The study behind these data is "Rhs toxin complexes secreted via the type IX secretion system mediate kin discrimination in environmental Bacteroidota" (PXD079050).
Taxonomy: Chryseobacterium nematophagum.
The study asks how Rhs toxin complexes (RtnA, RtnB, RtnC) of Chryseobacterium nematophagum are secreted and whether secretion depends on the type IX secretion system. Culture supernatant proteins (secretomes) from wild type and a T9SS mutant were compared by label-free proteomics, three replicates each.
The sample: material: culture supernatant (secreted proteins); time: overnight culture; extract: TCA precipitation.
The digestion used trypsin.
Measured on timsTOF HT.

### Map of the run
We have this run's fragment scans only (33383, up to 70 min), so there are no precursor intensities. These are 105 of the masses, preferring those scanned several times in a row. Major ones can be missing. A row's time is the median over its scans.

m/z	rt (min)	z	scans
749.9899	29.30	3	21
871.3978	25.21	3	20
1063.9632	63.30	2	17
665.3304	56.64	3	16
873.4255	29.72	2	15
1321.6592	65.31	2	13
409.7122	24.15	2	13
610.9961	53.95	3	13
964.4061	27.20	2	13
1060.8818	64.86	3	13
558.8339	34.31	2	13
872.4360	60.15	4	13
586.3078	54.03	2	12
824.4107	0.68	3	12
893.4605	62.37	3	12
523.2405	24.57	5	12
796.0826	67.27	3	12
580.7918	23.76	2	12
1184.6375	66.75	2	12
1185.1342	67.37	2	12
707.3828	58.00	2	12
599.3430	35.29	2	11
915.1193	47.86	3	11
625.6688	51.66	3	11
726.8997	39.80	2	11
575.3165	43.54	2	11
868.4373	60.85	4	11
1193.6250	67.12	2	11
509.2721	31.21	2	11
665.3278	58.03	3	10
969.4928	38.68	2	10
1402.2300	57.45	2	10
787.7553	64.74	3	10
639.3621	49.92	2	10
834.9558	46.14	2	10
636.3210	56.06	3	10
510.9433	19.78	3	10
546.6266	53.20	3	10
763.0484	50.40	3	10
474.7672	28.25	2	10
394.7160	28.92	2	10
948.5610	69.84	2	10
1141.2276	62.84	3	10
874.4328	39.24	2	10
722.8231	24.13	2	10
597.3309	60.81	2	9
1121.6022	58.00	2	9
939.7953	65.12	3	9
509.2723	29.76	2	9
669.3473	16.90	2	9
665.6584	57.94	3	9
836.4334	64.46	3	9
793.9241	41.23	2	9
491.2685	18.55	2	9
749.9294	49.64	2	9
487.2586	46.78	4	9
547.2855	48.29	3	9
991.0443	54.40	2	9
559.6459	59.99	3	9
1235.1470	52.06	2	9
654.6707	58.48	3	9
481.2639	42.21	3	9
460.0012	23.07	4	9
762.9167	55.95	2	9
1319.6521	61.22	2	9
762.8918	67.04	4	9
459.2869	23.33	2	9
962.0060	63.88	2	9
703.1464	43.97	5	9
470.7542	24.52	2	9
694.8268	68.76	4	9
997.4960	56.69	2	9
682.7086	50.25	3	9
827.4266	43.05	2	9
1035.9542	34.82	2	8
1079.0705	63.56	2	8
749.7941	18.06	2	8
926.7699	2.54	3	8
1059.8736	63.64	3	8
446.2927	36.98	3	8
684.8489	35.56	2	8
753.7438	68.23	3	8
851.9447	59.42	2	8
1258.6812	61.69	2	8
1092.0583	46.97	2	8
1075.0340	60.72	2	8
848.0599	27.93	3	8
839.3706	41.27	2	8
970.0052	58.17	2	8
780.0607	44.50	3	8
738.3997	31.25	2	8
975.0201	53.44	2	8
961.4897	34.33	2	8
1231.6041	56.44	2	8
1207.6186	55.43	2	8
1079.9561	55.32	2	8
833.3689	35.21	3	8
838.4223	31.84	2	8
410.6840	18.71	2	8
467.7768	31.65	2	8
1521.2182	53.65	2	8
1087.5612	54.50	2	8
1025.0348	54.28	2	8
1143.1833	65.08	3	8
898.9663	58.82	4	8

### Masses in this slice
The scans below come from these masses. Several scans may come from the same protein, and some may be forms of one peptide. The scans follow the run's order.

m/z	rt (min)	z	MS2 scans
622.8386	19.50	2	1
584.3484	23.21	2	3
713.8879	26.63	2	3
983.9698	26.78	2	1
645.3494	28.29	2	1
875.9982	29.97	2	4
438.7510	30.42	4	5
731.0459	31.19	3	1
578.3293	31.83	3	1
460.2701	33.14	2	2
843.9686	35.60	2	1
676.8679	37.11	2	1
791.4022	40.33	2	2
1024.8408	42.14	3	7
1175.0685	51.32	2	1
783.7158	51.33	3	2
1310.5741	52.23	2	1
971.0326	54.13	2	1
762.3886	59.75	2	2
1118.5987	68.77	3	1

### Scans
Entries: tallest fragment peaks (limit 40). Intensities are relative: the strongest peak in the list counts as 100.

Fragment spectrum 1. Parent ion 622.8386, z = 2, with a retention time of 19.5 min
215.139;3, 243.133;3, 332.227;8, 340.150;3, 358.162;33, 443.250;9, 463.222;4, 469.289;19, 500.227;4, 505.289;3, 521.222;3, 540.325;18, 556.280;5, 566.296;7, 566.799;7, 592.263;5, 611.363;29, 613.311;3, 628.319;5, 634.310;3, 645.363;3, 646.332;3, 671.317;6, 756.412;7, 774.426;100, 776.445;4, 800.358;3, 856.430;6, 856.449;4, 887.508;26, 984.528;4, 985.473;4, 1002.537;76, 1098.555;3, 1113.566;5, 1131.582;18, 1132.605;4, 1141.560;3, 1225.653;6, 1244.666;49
Assigned peaks:
774.426,y7
1002.537,y9
1244.666,precursor
358.162,b3
611.363,y6
887.508,y8
469.289,y4
1131.582,y10
540.325,y5
332.227,y3
566.799,y10^2 iso1
566.296,y10^2
1113.566,y10-H2O
463.222,int(DIYA)
984.528,y9-H2O
521.222,int(EDIY)
243.133,b2
340.150,b3-H2O
1098.555,b10
634.310,b5
215.139,a2
Shortlist:
1. LEDIYAAHGKK (confident, 99%)

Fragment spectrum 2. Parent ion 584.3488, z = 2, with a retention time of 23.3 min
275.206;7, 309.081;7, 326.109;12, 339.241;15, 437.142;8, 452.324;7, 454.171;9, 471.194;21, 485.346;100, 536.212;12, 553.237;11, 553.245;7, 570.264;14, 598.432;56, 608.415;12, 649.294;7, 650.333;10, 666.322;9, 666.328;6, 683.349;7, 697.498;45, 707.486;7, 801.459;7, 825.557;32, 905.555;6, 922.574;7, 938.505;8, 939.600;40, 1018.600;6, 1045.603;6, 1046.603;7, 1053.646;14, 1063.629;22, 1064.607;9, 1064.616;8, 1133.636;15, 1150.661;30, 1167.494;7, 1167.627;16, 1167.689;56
Assigned peaks:
485.346,y4
1167.689,precursor
598.432,y5
697.498,y6
939.600,y8
825.557,y7
471.194,b4
339.241,int(PLK)
570.264,b5
1053.646,y9
326.109,b3-NH3
553.237,b5-NH3
454.171,b4-NH3
666.322,b6-NH3
452.324,int(LPLK)
922.574,y8-NH3
275.206,y2
683.349,b6
Shortlist:
1. NNNQVLPLKK (confident, 99%)

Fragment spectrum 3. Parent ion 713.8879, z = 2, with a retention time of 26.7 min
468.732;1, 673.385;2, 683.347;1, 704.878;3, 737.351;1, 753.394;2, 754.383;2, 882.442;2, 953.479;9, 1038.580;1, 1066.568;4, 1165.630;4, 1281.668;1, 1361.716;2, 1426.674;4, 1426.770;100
Assigned peaks:
1426.770,precursor
953.479,b9
1165.630,b11
1066.568,b10
704.878,precursor-H2O^2
754.383,b7
673.385,y6
882.442,b8
468.732,b9-NH3^2
737.351,b7-NH3
Shortlist:
1. NTGRPLDQALVDK (probable, 90%)

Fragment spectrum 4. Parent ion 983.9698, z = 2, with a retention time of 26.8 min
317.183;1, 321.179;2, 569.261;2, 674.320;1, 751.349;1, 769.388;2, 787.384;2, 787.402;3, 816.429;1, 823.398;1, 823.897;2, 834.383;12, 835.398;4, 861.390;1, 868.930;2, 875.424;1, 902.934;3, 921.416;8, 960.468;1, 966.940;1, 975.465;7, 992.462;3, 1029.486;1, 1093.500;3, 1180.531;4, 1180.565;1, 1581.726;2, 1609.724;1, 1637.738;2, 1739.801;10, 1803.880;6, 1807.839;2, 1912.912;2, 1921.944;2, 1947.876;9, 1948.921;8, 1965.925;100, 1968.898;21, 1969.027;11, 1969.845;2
Assigned peaks:
834.383,y8
1739.801,y19
921.416,y9
975.465,b11
1180.531,y12
992.462,y10
1093.500,y11
787.402,b9
769.388,b9-H2O
321.179,y3
569.261,b7-H2O
1581.726,y17
1029.486,b12-NH3
674.320,b8
861.390,y19-H2O^2
Shortlist:
1. NITGGSGSLSTASPTDAESSK (probable, 90%)

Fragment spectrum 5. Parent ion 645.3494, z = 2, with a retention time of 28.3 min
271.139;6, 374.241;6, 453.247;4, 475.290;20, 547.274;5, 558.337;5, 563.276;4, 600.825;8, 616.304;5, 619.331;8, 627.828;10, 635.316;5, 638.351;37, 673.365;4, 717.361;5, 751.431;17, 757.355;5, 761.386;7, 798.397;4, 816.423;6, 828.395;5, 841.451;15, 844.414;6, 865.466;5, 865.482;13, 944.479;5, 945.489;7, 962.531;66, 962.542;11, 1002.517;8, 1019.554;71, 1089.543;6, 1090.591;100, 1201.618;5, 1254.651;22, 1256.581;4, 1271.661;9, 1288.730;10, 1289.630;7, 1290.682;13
Assigned peaks:
1090.591,y10
1019.554,y9
962.531,y8
638.351,y5
475.290,y4
751.431,y6
865.482,y7
600.825,y11-H2O^2
374.241,y3
271.139,b3
717.361,int(PNLYTQ)
1201.618,y11-NH3
635.316,b7-NH3
Shortlist:
1. AQAGPNLYTQVK (confident, 99%)

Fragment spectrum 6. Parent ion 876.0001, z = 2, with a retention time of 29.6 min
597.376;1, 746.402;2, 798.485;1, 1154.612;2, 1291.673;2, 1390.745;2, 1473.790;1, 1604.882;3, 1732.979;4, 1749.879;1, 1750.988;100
Assigned peaks:
1750.988,precursor
1604.882,b15
1390.745,b13
1154.612,b11
746.402,b14^2
1291.673,b12
597.376,y5
1473.790,b14-H2O
798.485,b7
Shortlist:
1. LLNSITRPGSDHVTLK (probable, 90%)

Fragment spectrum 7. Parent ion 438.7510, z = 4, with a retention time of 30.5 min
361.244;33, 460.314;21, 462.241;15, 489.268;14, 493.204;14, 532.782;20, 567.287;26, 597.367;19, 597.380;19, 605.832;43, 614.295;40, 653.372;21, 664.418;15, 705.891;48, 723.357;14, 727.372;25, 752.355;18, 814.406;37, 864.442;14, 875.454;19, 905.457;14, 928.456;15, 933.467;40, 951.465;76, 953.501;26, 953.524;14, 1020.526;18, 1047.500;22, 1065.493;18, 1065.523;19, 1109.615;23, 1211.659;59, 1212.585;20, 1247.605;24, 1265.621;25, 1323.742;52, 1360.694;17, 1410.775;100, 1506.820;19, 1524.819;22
Assigned peaks:
1410.775,y13
1323.742,y12
705.891,y13^2
605.832,y11^2
361.244,y3
953.501,y9
1109.615,y10
1524.819,y14
653.372,y12-H2O^2
460.314,y4
597.367,y5
1506.820,y14-H2O
Shortlist:
1. LLNSITRPGSDHVTLK as its M+1 isotope (likely, 70%)
2. LLN[Deamidated]SITRPGSDHVTLK (unlikely, 20%)
A deamidated peptide is hard to tell from a heavier isotope of the unmodified one.

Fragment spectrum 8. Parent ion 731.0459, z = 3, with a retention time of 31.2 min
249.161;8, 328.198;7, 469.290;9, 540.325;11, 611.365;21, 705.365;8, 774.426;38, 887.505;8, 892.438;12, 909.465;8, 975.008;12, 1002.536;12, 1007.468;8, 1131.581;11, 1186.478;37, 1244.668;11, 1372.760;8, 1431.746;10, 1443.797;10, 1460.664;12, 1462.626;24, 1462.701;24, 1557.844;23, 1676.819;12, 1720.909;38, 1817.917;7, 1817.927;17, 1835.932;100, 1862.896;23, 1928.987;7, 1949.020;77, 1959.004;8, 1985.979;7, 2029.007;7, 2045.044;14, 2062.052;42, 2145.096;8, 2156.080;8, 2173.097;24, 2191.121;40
Compared with scan 1, the neutral mass is about 946.45 Da heavier. Recurring here: that scan's y4, y5, y6, y7, y8, y9 and y10.
Assigned peaks:
1835.932,y16
1949.020,y17
2191.121,precursor
774.426,y7
1720.909,y15
1557.844,y14
611.365,y6
1002.536,y9
975.008,y17^2
540.325,y5
1244.668,y11
1131.581,y10
1443.797,y13
469.290,y4
1372.760,y12
887.505,y8
909.465,y16-H2O^2
1817.917,y16-H2O
Shortlist:
1. GANIDYNAKLEDIYAAHGKK (confident, 99%)

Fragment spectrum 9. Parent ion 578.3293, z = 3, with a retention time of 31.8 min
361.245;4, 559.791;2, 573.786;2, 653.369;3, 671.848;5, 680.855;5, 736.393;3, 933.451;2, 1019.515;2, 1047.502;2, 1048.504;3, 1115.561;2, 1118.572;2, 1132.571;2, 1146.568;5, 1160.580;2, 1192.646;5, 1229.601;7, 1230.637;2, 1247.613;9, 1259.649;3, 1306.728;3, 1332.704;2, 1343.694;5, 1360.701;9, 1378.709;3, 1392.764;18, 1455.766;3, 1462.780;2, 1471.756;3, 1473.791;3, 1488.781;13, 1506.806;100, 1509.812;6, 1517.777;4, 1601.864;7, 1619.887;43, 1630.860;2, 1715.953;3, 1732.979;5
Assigned peaks:
1506.806,y14
1619.887,y15
1392.764,y13
1732.979,precursor
1192.646,y11
361.245,y3
1473.791,b14
1455.766,b14-H2O
653.369,y12^2
Shortlist:
1. LLNSIT[Dehydrated]RPGSDHVTLK (unlikely, 15%)
2. LLNSITRPGS[Dehydrated]DHVTLK (unlikely, 15%)
3. LLNSITRPGSD[Dehydrated]HVTLK (unlikely, 10%)
Positional isomers that this scan does not fully resolve.

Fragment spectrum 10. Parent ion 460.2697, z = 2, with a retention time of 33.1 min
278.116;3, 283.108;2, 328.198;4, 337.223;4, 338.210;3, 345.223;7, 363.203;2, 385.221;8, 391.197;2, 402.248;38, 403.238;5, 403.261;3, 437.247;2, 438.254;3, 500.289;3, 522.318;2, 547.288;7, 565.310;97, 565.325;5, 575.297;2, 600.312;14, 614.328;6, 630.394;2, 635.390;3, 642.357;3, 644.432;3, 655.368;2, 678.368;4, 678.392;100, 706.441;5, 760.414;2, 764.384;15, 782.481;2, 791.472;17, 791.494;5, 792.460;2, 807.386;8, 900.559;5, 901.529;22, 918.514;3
Assigned peaks:
678.392,y6
565.310,y5
402.248,y4
791.472,y7
385.221,y4-NH3
345.223,y3
614.328,b6-H2O
337.223,b3-H2O
328.198,y3-NH3
500.289,b4-H2O
338.210,b3-NH3
391.197,int(LYGG)
Shortlist:
1. QLLYGGLR (possible, 50%)
2. QLLYGGIR (possible, 50%)
The sequence fits with Ile and with Leu.

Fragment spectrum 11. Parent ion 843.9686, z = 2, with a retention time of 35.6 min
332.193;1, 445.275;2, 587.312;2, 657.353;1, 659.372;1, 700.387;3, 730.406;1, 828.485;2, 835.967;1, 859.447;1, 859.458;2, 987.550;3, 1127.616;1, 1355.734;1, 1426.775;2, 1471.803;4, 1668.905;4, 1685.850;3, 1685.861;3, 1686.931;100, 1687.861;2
Assigned peaks:
1686.931,precursor
1471.803,y13
987.550,y9
700.387,b6
445.275,y4
587.312,b5
1426.775,b13
828.485,b7
730.406,y7
1127.616,b10
332.193,y3
859.447,y8
1355.734,b12
659.372,y6
Shortlist:
1. SKEELLKEAVDIANK (confident, 99%)

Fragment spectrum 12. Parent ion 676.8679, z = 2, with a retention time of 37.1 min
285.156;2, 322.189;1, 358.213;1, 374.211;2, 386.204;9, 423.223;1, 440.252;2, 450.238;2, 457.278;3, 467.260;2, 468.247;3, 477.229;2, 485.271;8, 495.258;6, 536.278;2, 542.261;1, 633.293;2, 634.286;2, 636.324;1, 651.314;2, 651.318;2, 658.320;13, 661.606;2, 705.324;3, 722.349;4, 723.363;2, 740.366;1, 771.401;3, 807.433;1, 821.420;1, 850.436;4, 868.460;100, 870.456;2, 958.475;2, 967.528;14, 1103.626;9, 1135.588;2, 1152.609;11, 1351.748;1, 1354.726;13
Assigned peaks:
868.460,y7
967.528,y8
658.320,y5
1152.609,y10
386.204,b4
485.271,b5
495.258,y4
722.349,int(PIYYNA)
468.247,b5-NH3
457.278,a5
771.401,y6
467.260,b5-H2O
651.314,int(PIYYN)
374.211,int(PIY)
285.156,int(GQV)
1135.588,b10
Shortlist:
1. SLGQVPIYYNAK (confident, 99%)

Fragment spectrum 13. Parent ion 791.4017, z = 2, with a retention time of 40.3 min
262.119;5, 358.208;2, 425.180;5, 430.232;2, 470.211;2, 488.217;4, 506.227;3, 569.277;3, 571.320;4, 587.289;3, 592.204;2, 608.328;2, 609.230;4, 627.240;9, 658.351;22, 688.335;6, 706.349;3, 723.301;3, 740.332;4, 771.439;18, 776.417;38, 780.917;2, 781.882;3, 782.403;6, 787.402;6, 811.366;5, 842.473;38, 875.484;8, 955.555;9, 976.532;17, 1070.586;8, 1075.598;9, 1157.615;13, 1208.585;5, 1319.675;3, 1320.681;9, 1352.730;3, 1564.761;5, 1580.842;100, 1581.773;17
Assigned peaks:
842.473,y8
658.351,y6
771.439,y7
1157.615,y11
955.555,y9
1320.681,y12
627.240,b5
1070.586,y10
782.403,precursor-H2O^2
262.119,b2
425.180,b3
811.366,b7
571.320,y5
609.230,b5-H2O
740.332,b6
723.301,b6-NH3
358.208,y3
Shortlist:
1. FNYSDIAISNVNPK (confident, 99%)

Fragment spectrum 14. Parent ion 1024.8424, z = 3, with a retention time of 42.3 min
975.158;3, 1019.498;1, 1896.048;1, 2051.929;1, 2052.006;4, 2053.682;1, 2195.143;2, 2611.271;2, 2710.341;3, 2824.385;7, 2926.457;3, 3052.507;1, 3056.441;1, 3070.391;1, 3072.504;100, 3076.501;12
Assigned peaks:
3072.504,precursor
2824.385,b26
2710.341,b25
2611.271,b24
2195.143,b20
1896.048,b17
Shortlist:
1. LLNSITRPGSDHVTLKYPSDGDEDVNVM (possible, 60%)

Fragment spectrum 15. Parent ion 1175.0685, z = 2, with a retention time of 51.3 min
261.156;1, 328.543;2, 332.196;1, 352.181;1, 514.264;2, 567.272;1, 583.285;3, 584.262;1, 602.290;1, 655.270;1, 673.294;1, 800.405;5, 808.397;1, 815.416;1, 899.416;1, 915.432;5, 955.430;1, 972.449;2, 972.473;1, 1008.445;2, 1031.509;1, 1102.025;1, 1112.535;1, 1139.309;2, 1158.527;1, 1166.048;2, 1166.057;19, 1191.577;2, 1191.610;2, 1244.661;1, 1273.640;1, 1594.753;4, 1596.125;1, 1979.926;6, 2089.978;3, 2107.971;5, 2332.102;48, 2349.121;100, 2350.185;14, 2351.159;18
Assigned peaks:
2349.121,precursor
1166.057,precursor-H2O^2
1979.926,y17
2107.971,y18
800.405,y7
915.432,y8
583.285,b6-H2O
2089.978,y18-H2O
514.264,b5
1191.577,y10
972.473,b9
332.196,y3
584.262,b6-NH3
955.430,b9-NH3
1158.527,b10
261.156,y2
1102.025,b19^2
Shortlist:
1. QIQSGSLEEWLYDSHMIANK (confident, 99%)

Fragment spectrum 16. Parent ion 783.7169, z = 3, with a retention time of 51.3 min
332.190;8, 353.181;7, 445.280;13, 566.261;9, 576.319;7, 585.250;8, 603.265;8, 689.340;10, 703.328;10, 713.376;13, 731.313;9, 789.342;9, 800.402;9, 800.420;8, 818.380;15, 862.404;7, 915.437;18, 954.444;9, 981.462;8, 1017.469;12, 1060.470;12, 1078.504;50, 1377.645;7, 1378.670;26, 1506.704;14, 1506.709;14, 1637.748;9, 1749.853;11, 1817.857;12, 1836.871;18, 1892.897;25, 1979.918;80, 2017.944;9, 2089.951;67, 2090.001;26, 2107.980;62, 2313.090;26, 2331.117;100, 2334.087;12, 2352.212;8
Same neutral mass as scan 15, at another charge and at about the same time. The peaks in common include that scan's y3, y7, y8, y17 and y18.
Assigned peaks:
1979.918,y17
2089.951,y18-H2O
2107.980,y18
1078.504,y9
1892.897,y16
915.437,y8
818.380,y13^2
1506.704,y12
713.376,y6
445.280,y4
1817.857,y15-H2O
1060.470,y9-H2O
689.340,y11^2
703.328,y18^3
954.444,b9-H2O
800.402,y7
2017.944,b17
981.462,y17-H2O^2
332.190,y3
1377.645,y11
353.181,b3-NH3
576.319,y5
Shortlist:
1. QIQSGSLEEWLYDSHMIANK (confident, 99%)

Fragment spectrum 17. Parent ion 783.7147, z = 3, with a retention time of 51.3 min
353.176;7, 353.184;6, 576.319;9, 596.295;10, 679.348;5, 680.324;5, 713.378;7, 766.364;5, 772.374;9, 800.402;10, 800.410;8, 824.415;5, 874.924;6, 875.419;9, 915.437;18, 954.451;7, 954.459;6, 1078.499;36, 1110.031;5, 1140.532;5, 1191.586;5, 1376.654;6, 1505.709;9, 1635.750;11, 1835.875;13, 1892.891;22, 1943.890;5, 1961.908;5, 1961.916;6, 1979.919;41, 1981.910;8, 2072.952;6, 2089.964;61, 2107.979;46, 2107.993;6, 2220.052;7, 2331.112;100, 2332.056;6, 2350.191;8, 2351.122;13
The same neutral mass as scan 15, in a different charge state and at about the same time. The peaks in common include that scan's y7, y8, y10, y17 and y18.
Assigned peaks:
2089.964,y18-H2O
2107.979,y18
1979.919,y17
1078.499,y9
1892.891,y16
915.437,y8
1835.875,y15
1635.750,y13
596.295,y10^2
875.419,y14^2 iso1
576.319,y5
800.410,y7
954.451,b9-H2O
713.378,y6
874.924,y14^2
353.184,b3-NH3
1961.908,y17-H2O
1191.586,y10
1140.532,b10-H2O
Shortlist:
1. QIQSGSLEEWLYDSHMIANK (confident, 99%)

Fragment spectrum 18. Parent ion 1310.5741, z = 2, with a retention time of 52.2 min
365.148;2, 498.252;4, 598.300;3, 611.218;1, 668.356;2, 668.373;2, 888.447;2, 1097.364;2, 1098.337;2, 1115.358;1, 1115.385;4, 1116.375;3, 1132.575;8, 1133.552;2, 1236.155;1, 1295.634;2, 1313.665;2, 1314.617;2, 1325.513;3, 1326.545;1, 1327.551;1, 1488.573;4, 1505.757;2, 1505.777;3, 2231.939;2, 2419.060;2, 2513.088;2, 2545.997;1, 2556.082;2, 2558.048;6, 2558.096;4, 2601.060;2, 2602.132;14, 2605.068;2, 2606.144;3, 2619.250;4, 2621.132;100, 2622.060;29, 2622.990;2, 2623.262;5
Assigned peaks:
1132.575,y10
1488.573,b12
498.252,y4
1115.385,b9
1325.513,b11
1505.777,y13
1295.634,y11
888.447,y8
1097.364,b9-H2O
365.148,b3
2419.060,y20
1098.337,b9-NH3
668.356,y6
611.218,b5
Shortlist:
1. SNYMDEC[Carbamidomethyl]NTPLYPFGYGISYTK (probable, 90%)

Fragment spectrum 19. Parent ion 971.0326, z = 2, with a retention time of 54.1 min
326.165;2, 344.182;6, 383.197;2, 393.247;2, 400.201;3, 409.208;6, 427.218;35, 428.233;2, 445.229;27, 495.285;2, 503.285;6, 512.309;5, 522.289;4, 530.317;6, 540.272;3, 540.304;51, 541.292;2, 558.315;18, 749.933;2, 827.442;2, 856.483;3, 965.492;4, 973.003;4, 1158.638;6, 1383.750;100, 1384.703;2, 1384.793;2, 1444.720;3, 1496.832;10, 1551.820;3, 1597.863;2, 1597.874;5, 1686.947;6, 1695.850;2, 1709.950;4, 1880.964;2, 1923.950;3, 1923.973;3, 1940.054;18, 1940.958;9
Assigned peaks:
1383.750,y12
540.304,b5-H2O
427.218,b4-H2O
445.229,b4
558.315,b5
1496.832,y13
530.317,a5
503.285,y4
344.182,b3
1158.638,y10
1597.874,y14
Shortlist:
1. TEITIPQSQVDLLNELK (probable, 90%)

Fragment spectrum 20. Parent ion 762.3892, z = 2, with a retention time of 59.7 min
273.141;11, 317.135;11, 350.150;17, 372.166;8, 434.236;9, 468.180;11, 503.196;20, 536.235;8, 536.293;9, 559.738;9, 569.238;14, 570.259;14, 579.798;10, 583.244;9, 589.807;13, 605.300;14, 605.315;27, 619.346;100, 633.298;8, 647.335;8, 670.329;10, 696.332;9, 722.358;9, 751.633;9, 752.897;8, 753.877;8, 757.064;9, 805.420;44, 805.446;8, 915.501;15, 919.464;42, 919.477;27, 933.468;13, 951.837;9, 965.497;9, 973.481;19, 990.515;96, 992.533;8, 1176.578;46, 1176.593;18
Assigned peaks:
619.346,y5
990.515,y8
1176.578,y9
805.420,y6
919.464,y7
605.315,b5
973.481,y8-NH3
350.150,int(YW)
670.329,y10^2
579.798,y9-H2O^2
372.166,int(WAN)
753.877,precursor-NH3^2
Shortlist:
1. LAYWANWPDFIK (confident, 99%)

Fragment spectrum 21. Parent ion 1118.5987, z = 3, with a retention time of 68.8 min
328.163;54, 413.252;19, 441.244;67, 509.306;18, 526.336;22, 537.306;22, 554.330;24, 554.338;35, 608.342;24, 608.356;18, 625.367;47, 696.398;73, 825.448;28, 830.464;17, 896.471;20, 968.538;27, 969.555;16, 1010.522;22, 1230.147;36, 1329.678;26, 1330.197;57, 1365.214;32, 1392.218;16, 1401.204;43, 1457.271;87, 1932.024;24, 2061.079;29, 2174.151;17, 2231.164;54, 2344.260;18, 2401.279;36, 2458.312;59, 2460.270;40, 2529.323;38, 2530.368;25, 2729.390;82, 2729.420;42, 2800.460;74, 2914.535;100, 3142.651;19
Assigned peaks:
1457.271,y31^2
2800.460,y30
696.398,b7
441.244,b4
2458.312,y26
328.163,b3
2231.164,y23
625.367,b6
2729.420,y29
2529.323,y27
2401.279,y25
1365.214,y29^2
2061.079,y21
825.448,b8
968.538,y10
1329.678,y28^2
608.342,b6-NH3
1932.024,y20
554.330,b5
526.336,a5
537.306,b5-NH3
1010.522,b11
896.471,b9
413.252,a4
2344.260,y24
2174.151,y22
830.464,y17^2
1392.218,y30-NH3^2
Shortlist:
1. NVNIIAAEAGGLGIESGQSAATTFLGTLGVLHGSK (probable, 90%)

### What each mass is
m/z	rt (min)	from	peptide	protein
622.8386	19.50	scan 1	LEDIYAAHGKK	bglX
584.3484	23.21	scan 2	NNNQVLPLKK	bglX
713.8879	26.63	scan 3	NTGRPLDQALVDK	bglX
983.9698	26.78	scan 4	NITGGSGSLSTASPTDAESSK	Serine endopeptidase (A0A3M7LDB4)
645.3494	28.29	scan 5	AQAGPNLYTQVK	S1/P1 Nuclease (A0A3M7L8B2)
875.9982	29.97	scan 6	LLNSITRPGSDHVTLK	Serine endopeptidase (A0A3M7LDB4)
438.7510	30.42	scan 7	LLNSITRPGSDHVTLK as its M+1 isotope (uncertain)	Serine endopeptidase (A0A3M7LDB4)
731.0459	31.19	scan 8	GANIDYNAKLEDIYAAHGKK	bglX
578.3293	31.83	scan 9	LLNSIT[Dehydrated]RPGSDHVTLK (only a guess)	Serine endopeptidase (A0A3M7LDB4), if the peptide is right
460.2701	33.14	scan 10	QLLYGGLR (I or L uncertain)	S1/P1 Nuclease (A0A3M7L8B2)
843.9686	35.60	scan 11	SKEELLKEAVDIANK	bglX
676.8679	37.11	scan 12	SLGQVPIYYNAK	bglX
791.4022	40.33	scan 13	FNYSDIAISNVNPK	bglX
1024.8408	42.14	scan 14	LLNSITRPGSDHVTLKYPSDGDEDVNVM (uncertain)	Serine endopeptidase (A0A3M7LDB4), if the peptide is right
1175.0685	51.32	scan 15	QIQSGSLEEWLYDSHMIANK	S1/P1 Nuclease (A0A3M7L8B2)
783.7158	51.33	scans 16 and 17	QIQSGSLEEWLYDSHMIANK	S1/P1 Nuclease (A0A3M7L8B2)
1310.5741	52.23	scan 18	SNYMDEC[Carbamidomethyl]NTPLYPFGYGISYTK	bglX
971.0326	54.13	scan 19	TEITIPQSQVDLLNELK	bglX
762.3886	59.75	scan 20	LAYWANWPDFIK	S1/P1 Nuclease (A0A3M7L8B2)
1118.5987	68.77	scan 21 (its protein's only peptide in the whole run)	NVNIIAAEAGGLGIESGQSAATTFLGTLGVLHGSK	trpB (rests on one peptide)

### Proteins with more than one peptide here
- Scans 1, 2, 3, 8, 11, 12, 13, 18 and 19: 9 peptides of Periplasmic beta-glucosidase (bglX, A0A3M7L6Z4). These scans cover residues 404-413, 465-484, 491-505, 527-543, 606-630 and 638-673 of its 775 residues.
- Scans 4, 6 and 7: 2 peptides of Serine endopeptidase (D1632_07805, A0A3M7LDB4). These scans cover residues 25-61 of its 73 residues. Scans 9 and 14 may belong here too.
- Scans 5, 10, 15, 16, 17 and 20: 4 peptides of S1/P1 Nuclease (D1632_11475, A0A3M7L8B2). These scans cover residues 56-67, 100-111, 202-221 and 247-254 of its 263 residues.